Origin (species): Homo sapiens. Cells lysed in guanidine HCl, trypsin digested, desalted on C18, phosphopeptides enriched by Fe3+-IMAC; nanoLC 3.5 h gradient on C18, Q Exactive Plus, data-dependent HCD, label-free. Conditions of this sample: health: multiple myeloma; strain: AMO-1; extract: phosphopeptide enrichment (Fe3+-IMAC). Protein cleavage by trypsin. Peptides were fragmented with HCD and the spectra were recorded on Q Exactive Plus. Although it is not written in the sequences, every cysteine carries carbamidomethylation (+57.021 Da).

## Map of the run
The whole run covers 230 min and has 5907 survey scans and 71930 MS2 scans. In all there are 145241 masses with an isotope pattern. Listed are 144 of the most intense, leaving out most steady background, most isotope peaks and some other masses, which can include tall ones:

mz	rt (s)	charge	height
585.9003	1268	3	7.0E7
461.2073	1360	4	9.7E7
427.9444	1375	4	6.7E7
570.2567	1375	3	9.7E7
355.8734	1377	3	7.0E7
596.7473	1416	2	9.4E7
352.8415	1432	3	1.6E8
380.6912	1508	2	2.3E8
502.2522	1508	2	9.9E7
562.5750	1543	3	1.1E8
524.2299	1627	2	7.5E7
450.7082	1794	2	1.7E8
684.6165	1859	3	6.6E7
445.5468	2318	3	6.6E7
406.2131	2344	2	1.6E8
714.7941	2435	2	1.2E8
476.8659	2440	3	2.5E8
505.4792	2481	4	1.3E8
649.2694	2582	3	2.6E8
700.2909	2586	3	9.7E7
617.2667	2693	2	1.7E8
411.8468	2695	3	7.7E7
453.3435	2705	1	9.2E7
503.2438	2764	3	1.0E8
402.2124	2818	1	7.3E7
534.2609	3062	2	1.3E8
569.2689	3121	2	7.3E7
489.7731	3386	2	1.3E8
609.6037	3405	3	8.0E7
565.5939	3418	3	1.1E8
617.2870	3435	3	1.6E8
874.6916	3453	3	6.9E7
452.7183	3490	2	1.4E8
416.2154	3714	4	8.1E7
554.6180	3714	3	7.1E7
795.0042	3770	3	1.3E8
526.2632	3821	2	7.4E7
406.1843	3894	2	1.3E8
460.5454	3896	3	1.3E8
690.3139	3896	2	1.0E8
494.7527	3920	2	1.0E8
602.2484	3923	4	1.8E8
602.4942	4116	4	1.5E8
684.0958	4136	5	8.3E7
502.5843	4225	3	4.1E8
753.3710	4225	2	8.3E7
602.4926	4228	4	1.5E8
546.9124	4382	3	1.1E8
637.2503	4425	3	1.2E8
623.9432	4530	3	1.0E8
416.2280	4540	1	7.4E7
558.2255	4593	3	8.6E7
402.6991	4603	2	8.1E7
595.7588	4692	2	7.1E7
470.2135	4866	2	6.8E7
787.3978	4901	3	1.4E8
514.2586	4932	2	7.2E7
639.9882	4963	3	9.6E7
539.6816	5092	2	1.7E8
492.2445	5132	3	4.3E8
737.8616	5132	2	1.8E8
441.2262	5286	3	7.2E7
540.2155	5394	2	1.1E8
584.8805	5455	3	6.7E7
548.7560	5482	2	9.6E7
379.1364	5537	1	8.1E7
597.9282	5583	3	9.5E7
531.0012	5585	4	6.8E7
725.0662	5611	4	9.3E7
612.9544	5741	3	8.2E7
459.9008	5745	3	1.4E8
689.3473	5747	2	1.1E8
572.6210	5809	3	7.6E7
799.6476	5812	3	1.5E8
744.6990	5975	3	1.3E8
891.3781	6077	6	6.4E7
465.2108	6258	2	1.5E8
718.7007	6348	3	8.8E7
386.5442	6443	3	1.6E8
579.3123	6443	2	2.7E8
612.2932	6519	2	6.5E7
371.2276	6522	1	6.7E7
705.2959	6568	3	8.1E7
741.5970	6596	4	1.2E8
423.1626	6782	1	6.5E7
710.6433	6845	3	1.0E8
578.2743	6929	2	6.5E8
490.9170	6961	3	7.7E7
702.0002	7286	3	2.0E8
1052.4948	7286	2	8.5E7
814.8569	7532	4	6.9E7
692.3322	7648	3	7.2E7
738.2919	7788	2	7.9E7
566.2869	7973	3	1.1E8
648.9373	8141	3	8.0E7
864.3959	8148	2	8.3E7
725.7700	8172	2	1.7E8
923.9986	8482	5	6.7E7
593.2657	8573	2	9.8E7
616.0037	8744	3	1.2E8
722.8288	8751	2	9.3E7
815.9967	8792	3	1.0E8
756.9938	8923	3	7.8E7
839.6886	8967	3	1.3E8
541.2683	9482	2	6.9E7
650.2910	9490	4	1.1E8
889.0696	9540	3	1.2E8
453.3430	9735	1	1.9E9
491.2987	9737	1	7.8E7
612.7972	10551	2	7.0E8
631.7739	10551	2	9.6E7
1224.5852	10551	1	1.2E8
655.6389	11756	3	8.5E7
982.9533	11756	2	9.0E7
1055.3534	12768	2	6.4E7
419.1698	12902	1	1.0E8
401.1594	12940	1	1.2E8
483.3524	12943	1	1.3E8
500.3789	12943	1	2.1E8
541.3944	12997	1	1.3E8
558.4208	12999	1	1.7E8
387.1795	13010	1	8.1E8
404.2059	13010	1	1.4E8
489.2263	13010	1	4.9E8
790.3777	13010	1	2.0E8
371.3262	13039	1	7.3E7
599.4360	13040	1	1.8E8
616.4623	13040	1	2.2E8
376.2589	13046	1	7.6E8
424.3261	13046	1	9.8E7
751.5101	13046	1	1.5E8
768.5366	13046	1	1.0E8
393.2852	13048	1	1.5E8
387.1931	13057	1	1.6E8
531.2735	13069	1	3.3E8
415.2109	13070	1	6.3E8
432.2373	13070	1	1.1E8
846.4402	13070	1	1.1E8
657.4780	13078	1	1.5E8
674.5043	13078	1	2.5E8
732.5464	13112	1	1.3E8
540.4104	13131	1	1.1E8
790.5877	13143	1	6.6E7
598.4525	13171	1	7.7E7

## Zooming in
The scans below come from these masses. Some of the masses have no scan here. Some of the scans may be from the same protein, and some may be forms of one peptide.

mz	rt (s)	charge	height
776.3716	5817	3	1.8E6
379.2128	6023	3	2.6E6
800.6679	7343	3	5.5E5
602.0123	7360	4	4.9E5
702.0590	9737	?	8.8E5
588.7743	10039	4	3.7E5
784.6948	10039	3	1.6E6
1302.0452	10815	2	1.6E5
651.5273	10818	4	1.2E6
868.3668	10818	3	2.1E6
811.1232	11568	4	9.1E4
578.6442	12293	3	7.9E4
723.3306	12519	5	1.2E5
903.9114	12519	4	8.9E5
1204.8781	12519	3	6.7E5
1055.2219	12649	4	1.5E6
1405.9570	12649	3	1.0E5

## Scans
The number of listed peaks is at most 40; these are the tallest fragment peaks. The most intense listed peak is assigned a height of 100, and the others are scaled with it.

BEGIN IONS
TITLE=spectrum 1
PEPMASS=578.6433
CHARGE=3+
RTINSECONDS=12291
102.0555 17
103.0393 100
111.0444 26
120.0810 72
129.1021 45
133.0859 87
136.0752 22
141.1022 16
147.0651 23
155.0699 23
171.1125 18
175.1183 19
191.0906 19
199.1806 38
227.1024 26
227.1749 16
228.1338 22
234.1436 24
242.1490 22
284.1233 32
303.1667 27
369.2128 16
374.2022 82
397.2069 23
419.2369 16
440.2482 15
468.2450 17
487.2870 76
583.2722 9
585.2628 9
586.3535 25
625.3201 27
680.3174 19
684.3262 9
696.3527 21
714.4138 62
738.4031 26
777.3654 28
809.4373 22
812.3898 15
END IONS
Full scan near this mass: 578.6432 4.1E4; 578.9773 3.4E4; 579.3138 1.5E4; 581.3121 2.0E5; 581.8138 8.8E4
Rank 1: ILDPEGLALGAVIAS[Phospho]SK
Reliability: probable, 90%
Other candidates: ILDPEGLALGAVIASS[Phospho]K [outside chance, 5%]
Positional isomers that this scan does not fully resolve.
Matched peaks for the leading candidate:
imm. E: 102.0555
y1-H2O: 129.1021
a2: 199.1806
b2: 227.1749
internal-GAV: 228.1338
y2: 234.1436
internal-GLA: 242.1490
internal-PEG: 284.1233
y3-H3PO4: 303.1667
y4-H3PO4: 374.2022
internal-PEGL: 397.2069
internal-PEGLA: 468.2450
y5-H3PO4: 487.2870
y5: 585.2628
y6-H3PO4: 586.3535
b6: 625.3201
y6: 684.3262
y8-H3PO4: 714.4138
b7: 738.4031
b8: 809.4373
y8: 812.3898

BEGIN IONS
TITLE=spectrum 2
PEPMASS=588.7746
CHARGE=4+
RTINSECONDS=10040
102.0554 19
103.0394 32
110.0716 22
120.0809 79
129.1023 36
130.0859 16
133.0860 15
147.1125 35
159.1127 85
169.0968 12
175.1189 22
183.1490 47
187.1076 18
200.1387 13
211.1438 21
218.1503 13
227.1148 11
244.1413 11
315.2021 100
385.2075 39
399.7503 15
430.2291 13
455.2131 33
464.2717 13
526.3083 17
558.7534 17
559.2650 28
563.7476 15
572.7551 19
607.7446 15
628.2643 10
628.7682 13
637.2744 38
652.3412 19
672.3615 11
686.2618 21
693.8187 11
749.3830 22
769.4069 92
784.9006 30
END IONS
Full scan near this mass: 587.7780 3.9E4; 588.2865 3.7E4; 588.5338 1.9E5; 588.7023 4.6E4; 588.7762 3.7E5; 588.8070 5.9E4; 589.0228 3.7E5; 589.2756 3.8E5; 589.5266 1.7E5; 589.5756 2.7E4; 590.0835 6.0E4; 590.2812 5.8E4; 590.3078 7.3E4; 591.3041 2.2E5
Rank 1: SRGPKS[Phospho]DDDGFEIVPIEDPAK
Reliability: secure, 98%
Matched peaks:
imm. E: 102.0554
imm. F: 120.0809
y1-H2O: 129.1023
y1-NH3: 130.0859
y1: 147.1125
internal-PA: 169.0968
internal-PI-CO: 183.1490
y2-H2O: 200.1387
internal-PI: 211.1438
y2: 218.1503
b2-NH3: 227.1148
b2: 244.1413
y3: 315.2021
y7++: 385.2075
y4: 430.2291
internal-PIED: 455.2131
b5: 526.3083
b11-H3PO4++: 572.7551
b12-H3PO4++: 637.2744
y6: 672.3615
b12++: 686.2618
b13-H3PO4++: 693.8187
y7: 769.4069

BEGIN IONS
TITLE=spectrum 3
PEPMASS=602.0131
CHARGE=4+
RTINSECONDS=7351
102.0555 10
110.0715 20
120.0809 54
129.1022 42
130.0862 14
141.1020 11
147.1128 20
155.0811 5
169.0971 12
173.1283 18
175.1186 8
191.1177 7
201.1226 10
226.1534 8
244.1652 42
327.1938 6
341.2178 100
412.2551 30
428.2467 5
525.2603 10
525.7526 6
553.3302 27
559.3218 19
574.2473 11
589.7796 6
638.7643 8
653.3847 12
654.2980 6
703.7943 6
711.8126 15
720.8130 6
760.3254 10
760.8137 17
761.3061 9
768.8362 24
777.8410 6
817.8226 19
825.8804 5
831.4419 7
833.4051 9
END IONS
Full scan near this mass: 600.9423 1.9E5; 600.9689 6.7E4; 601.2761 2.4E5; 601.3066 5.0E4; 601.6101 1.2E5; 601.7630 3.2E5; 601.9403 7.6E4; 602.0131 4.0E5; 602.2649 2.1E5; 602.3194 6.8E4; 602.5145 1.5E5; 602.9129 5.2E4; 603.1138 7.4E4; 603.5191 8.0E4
Rank 1: KDAPVDHLGTEHCY[Phospho]DSSAPPK via the M+1 peak
Reliability: outside chance, 35%
Other candidates: KDAPVDHLGTEHCYDS[Phospho]SAPPK via the M+1 peak [outside chance, 15%]; KDAPVDHLGTEHCYDSS[Phospho]APPK via the M+1 peak [outside chance, 10%]; another sequence or form [uncertain, 40%]
Positional isomers that this scan does not fully resolve.
Matched peaks for the leading candidate:
imm. E: 102.0555
imm. H: 110.0715
y1-H2O: 129.1022
y1-NH3: 130.0862
y1: 147.1128
y2-H2O: 226.1534
y2: 244.1652
y3: 341.2178
y4: 412.2551

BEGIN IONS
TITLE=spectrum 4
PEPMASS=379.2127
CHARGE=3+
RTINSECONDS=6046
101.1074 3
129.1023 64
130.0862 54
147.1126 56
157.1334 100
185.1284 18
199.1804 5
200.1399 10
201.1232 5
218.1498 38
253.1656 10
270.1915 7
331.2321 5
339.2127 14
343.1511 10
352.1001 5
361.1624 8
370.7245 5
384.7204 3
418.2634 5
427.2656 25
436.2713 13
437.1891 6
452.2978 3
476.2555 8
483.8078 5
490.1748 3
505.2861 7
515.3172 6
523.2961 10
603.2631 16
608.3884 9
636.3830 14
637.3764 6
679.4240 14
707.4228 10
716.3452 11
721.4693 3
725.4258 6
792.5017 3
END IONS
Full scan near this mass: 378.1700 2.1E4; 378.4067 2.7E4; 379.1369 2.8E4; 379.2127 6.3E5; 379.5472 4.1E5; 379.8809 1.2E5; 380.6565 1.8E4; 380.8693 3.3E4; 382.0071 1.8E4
Rank 1: ALIRS[Phospho]PSLAK
Reliability: secure, 99%
Matched peaks:
imm. K: 101.1074
y1-H2O: 129.1023
y1-NH3: 130.0862
y1: 147.1126
a2: 157.1334
b2: 185.1284
y2-H2O: 200.1399
y2-NH3: 201.1232
y2: 218.1498
internal-IR: 270.1915
y3: 331.2321
y7-H3PO4++: 370.7245
y4: 418.2634
y8-H3PO4++: 427.2656
internal-IRS[Phospho]: 437.1891
y8++: 476.2555
y9-H3PO4++: 483.8078
y5: 515.3172
b7-H3PO4: 707.4228

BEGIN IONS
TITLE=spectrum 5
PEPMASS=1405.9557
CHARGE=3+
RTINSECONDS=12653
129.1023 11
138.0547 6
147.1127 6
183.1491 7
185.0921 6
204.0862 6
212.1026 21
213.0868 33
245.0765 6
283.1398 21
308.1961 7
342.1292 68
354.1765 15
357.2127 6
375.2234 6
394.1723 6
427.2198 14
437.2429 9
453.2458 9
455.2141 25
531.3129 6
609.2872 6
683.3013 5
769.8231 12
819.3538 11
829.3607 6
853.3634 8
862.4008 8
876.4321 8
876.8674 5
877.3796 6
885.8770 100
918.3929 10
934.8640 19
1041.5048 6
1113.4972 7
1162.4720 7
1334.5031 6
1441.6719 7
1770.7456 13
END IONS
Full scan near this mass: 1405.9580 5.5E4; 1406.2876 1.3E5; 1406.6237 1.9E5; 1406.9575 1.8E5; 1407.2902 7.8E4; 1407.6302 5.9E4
Rank 1: LGLGIDEDEVAAEEPNAAVPDEIPPLEGDEDAS[Phospho]RMEEVD
Reliability: uncertain, 60%
Other candidates: another sequence or form [uncertain, 40%]
Matched peaks:
internal-PNA: 283.1398
internal-IPP: 308.1961
internal-PDE: 342.1292
internal-PNAA: 354.1765
internal-EIPP: 437.2429
internal-PNAAV: 453.2458
internal-PDEI: 455.2141
internal-PPLEGD: 609.2872
y16-H3PO4++: 885.8770
y8-H3PO4: 918.3929
y16++: 934.8640
b10: 1041.5048
y10-H3PO4: 1162.4720
y12-H3PO4: 1334.5031
b14: 1441.6719
y16-H3PO4: 1770.7456

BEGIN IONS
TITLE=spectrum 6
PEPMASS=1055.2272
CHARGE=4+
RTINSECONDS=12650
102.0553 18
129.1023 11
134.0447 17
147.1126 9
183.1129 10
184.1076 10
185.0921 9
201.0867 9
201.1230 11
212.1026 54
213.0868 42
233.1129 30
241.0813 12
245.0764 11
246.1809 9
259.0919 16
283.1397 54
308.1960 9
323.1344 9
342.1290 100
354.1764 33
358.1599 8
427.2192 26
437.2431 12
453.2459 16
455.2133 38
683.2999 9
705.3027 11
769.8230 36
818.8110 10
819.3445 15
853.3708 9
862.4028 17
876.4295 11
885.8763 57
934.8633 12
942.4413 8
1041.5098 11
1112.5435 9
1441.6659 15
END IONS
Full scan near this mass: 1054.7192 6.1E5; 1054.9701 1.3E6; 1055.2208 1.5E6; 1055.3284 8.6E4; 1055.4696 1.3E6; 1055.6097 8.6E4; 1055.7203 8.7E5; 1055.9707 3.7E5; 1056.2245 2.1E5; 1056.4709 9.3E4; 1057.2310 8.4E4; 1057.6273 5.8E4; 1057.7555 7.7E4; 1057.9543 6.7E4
Rank 1: LGLGIDEDEVAAEEPNAAVPDEIPPLEGDEDAS[Phospho]RMEEVD via the M+2 peak
Reliability: uncertain, 60%
Other candidates: another sequence or form [uncertain, 40%]
Matched peaks:
imm. E: 102.0553
y1: 134.0447
y2: 233.1129
y16-H3PO4++: 885.8763
y16++: 934.8633
b9: 942.4413
b10: 1041.5098
b11: 1112.5435
b14: 1441.6659

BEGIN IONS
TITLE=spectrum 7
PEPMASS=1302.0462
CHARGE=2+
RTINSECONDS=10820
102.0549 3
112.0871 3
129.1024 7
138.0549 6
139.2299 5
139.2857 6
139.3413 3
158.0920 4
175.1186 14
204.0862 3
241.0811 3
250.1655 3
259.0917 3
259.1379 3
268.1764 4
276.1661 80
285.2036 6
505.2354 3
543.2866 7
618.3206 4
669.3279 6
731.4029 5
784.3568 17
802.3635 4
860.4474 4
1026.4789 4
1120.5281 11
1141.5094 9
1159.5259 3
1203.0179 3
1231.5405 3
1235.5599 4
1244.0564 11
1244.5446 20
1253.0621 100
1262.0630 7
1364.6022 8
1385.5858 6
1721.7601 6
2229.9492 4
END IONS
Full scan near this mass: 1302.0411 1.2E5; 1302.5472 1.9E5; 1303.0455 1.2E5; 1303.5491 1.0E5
Rank 1: KREEGS[Phospho]DIEDEDMEELLNDTR
Reliability: secure, 99%
Matched peaks:
imm. E: 102.0549
imm. R-NH3: 112.0871
y1-NH3: 158.0920
y1: 175.1186
internal-EE-H2O: 241.0811
internal-EE: 259.0917
y2-NH3: 259.1379
b2-NH3: 268.1764
y2: 276.1661
b2: 285.2036
y4: 505.2354
b4: 543.2866
y5: 618.3206
b6-H3PO4: 669.3279
y6: 731.4029
b7-H3PO4: 784.3568
y7: 860.4474
b9-H3PO4: 1026.4789
y9: 1120.5281
b10-H3PO4: 1141.5094
y10: 1235.5599
precursor-H3PO4++: 1253.0621
y11: 1364.6022
b12-H3PO4: 1385.5858
y14: 1721.7601
b19-H3PO4: 2229.9492

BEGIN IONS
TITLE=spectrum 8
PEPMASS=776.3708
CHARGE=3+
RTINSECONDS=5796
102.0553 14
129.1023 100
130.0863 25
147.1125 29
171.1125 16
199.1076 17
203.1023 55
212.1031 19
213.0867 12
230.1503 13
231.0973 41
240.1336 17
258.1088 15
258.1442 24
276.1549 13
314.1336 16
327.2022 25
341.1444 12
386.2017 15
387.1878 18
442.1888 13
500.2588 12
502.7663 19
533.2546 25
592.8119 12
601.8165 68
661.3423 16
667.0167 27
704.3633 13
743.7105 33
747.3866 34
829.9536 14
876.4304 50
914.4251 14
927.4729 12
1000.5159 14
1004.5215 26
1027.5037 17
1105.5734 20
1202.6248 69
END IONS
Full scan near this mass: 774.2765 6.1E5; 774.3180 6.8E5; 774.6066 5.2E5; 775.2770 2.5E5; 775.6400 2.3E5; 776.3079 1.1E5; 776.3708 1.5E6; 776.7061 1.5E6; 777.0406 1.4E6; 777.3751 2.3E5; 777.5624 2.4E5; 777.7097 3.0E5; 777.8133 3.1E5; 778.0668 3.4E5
Rank 1: TET[Phospho]QEKNTLPTKETIEQEK
Reliability: probable, 90%
Other candidates: TETQEKNT[Phospho]LPTKETIEQEK [outside chance, 5%]
Positional isomers that this scan does not fully resolve.
Matched peaks for the leading candidate:
imm. E: 102.0553
y1-H2O: 129.1023
y1-NH3: 130.0863
y1: 147.1125
internal-PT-CO: 171.1125
internal-PT: 199.1076
a2: 203.1023
b2-H2O: 213.0867
internal-TK: 230.1503
b2: 231.0973
internal-QE: 258.1088
y2-H2O: 258.1442
y2: 276.1549
b3-H3PO4: 314.1336
internal-PTK: 327.2022
y3-H2O: 386.2017
y3-NH3: 387.1878
b4-H3PO4: 442.1888
y8++: 502.7663
y4: 533.2546
y10-H2O++: 592.8119
y10++: 601.8165
precursor-H3PO4+++: 743.7105
y6: 747.3866
y14++: 829.9536
y7: 876.4304
b8-H3PO4: 914.4251
y8: 1004.5215
b9-H3PO4: 1027.5037
y9: 1105.5734
y10: 1202.6248

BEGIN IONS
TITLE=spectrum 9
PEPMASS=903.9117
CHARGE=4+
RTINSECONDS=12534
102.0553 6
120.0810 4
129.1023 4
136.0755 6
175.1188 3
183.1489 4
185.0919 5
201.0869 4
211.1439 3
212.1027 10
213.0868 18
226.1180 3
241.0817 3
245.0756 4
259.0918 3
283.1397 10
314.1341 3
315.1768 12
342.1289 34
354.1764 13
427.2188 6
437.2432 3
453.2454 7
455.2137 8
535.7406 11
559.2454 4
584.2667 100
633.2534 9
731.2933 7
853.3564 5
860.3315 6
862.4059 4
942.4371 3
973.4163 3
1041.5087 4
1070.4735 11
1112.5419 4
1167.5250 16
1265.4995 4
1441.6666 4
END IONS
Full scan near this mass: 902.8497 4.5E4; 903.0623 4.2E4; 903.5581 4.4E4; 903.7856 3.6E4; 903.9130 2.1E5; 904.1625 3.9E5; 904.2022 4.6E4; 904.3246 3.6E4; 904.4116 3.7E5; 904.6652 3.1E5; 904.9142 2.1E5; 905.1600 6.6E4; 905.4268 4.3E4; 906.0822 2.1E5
Rank 1: LGLGIDEDEVAAEEPNAAVPDEIPPLEGDEDAS[Phospho]R
Reliability: probable, 90%
Matched peaks:
imm. E: 102.0553
y1: 175.1188
internal-IP-CO: 183.1489
internal-PD-CO: 185.0919
internal-AE: 201.0869
internal-IP: 211.1439
internal-PN: 212.1027
internal-PD: 213.0868
internal-EE-H2O: 241.0817
internal-DE: 245.0756
internal-EE: 259.0918
internal-PNA: 283.1397
y3-H3PO4: 315.1768
internal-PDE: 342.1289
internal-PNAA: 354.1764
internal-PNAAV: 453.2454
internal-PDEI: 455.2137
y10-H3PO4++: 535.7406
y5-H3PO4: 559.2454
y11-H3PO4++: 584.2667
y11++: 633.2534
y7-H3PO4: 731.2933
y8-H3PO4: 860.3315
b9: 942.4371
y9-H3PO4: 973.4163
b10: 1041.5087
y10-H3PO4: 1070.4735
b11: 1112.5419
y11-H3PO4: 1167.5250
y11: 1265.4995
b14: 1441.6666

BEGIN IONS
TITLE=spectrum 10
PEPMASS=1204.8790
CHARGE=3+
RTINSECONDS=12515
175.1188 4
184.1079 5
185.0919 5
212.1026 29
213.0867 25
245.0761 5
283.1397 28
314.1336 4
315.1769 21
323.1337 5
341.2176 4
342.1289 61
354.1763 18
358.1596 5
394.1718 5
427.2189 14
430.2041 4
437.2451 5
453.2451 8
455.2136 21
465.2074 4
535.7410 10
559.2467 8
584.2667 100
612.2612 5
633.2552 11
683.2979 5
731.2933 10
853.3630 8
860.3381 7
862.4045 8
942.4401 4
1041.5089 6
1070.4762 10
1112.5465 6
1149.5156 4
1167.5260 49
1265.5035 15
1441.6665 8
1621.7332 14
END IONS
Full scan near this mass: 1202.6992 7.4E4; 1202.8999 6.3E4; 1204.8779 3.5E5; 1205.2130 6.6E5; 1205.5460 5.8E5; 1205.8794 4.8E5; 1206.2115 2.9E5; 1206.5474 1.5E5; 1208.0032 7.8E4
Same neutral mass as scan 9, at another charge and at about the same time. Recurring here: that scan's b9, b10, b11, b14, y1, y11 and y11++.
Rank 1: LGLGIDEDEVAAEEPNAAVPDEIPPLEGDEDAS[Phospho]R
Reliability: probable, 90%
Matched peaks:
y1: 175.1188
internal-PN-CO: 184.1079
internal-PD-CO: 185.0919
internal-PN: 212.1026
internal-PD: 213.0867
internal-DE: 245.0761
internal-PNA: 283.1397
y3-H3PO4: 315.1769
b4: 341.2176
internal-PDE: 342.1289
internal-PNAA: 354.1763
internal-IDE: 358.1596
y4-H3PO4: 430.2041
internal-PNAAV: 453.2451
internal-PDEI: 455.2136
y10-H3PO4++: 535.7410
y5-H3PO4: 559.2467
y11-H3PO4++: 584.2667
y11++: 633.2552
y7-H3PO4: 731.2933
y8-H3PO4: 860.3381
b9: 942.4401
b10: 1041.5089
y10-H3PO4: 1070.4762
b11: 1112.5465
y11-H3PO4: 1167.5260
y11: 1265.5035
b14: 1441.6665
y15-H3PO4: 1621.7332

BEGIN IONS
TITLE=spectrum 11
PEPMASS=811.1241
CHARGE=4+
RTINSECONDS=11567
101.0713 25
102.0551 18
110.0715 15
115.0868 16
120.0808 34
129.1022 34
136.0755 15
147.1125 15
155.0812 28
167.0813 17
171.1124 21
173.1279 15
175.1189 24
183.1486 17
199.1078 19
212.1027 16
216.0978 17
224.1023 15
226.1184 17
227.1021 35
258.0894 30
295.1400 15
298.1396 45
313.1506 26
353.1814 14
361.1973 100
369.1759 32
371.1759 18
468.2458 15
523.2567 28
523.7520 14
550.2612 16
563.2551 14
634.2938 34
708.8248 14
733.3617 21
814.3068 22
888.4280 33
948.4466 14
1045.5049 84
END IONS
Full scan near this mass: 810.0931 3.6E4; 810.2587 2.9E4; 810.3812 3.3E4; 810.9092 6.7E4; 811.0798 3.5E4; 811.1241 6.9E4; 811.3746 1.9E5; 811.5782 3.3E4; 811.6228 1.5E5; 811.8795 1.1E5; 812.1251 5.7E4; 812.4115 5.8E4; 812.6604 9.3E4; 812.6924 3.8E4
Rank 1: TPQPGS[Phospho]PSPNTPCLPEAAVSQPGSAVASDWR
Reliability: uncertain, 55%
Other candidates: TPQPGSPS[Phospho]PNTPCLPEAAVSQPGSAVASDWR [outside chance, 20%]; TPQPGSPSPNT[Phospho]PCLPEAAVSQPGSAVASDWR [outside chance, 10%]; another sequence or form [outside chance, 15%]
Positional isomers that this scan does not fully resolve.
Matched peaks for the leading candidate:
imm. Q: 101.0713
imm. E: 102.0551
a2: 171.1124
y1: 175.1189
b2: 199.1078
internal-GSA: 216.0978
internal-PNT-H2O: 295.1400
internal-PEA: 298.1396
internal-PNT: 313.1506
y2: 361.1973
internal-PEAA: 369.1759
internal-PCL: 371.1759
internal-PEAAV: 468.2458
y10++: 523.2567
b6-H3PO4: 550.2612
y4: 563.2551
y5: 634.2938
y6: 733.3617
b8-H2O: 814.3068
y9: 948.4466
y10: 1045.5049

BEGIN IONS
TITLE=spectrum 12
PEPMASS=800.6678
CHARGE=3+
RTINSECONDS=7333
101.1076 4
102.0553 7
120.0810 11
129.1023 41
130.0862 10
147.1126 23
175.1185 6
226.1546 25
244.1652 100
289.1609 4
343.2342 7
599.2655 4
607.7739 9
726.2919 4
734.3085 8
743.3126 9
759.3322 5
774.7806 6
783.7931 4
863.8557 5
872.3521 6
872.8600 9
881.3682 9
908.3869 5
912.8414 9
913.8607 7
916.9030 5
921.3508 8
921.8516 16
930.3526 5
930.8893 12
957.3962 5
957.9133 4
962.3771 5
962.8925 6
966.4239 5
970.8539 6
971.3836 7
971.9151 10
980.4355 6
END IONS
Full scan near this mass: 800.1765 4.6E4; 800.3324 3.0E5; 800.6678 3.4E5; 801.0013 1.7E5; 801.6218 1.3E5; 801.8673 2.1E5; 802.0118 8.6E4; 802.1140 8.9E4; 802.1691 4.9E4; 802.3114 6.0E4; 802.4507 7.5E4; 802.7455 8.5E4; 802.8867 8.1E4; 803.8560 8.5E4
Rank 1: unassigned

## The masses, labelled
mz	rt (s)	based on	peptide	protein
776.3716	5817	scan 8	TET[Phospho]QEKNTLPTKETIEQEK (site uncertain)	TMSB10
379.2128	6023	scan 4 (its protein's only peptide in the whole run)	ALIRS[Phospho]PSLAK	LDLRAP1 (rests on one peptide)
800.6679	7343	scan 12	not assigned	-
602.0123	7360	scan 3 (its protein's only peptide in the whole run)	KDAPVDHLGTEHCY[Phospho]DSSAPPK via the M+1 peak (only a guess)	NTHL1, if the peptide is right (rests on one peptide)
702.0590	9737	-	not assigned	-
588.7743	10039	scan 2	SRGPKS[Phospho]DDDGFEIVPIEDPAK	FTSJ3
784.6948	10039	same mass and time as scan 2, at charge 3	SRGPKS[Phospho]DDDGFEIVPIEDPAK	FTSJ3
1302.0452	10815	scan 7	KREEGS[Phospho]DIEDEDMEELLNDTR	DDX55
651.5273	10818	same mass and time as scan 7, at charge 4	KREEGS[Phospho]DIEDEDMEELLNDTR	DDX55
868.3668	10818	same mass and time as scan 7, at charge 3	KREEGS[Phospho]DIEDEDMEELLNDTR	DDX55
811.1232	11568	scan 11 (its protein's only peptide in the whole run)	TPQPGS[Phospho]PSPNTPCLPEAAVSQPGSAVASDWR (site uncertain)	TELO2 (rests on one peptide)
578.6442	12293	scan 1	ILDPEGLALGAVIAS[Phospho]SK (site uncertain)	FTSJ3
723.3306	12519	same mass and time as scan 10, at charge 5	LGLGIDEDEVAAEEPNAAVPDEIPPLEGDEDAS[Phospho]R	HSP90AB1
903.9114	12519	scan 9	LGLGIDEDEVAAEEPNAAVPDEIPPLEGDEDAS[Phospho]R	HSP90AB1
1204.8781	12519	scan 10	LGLGIDEDEVAAEEPNAAVPDEIPPLEGDEDAS[Phospho]R	HSP90AB1
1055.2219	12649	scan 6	LGLGIDEDEVAAEEPNAAVPDEIPPLEGDEDAS[Phospho]RMEEVD via the M+2 peak (uncertain)	HSP90AB1, if the peptide is right
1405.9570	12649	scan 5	LGLGIDEDEVAAEEPNAAVPDEIPPLEGDEDAS[Phospho]RMEEVD (uncertain)	HSP90AB1, if the peptide is right

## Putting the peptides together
- Scans 1 and 2: 2 peptides of pre-rRNA 2'-O-ribose RNA methyltransferase FTSJ3 (FTSJ3, Q8IY81). These scans cover residues 639-659 and 662-678 of its 847 residues.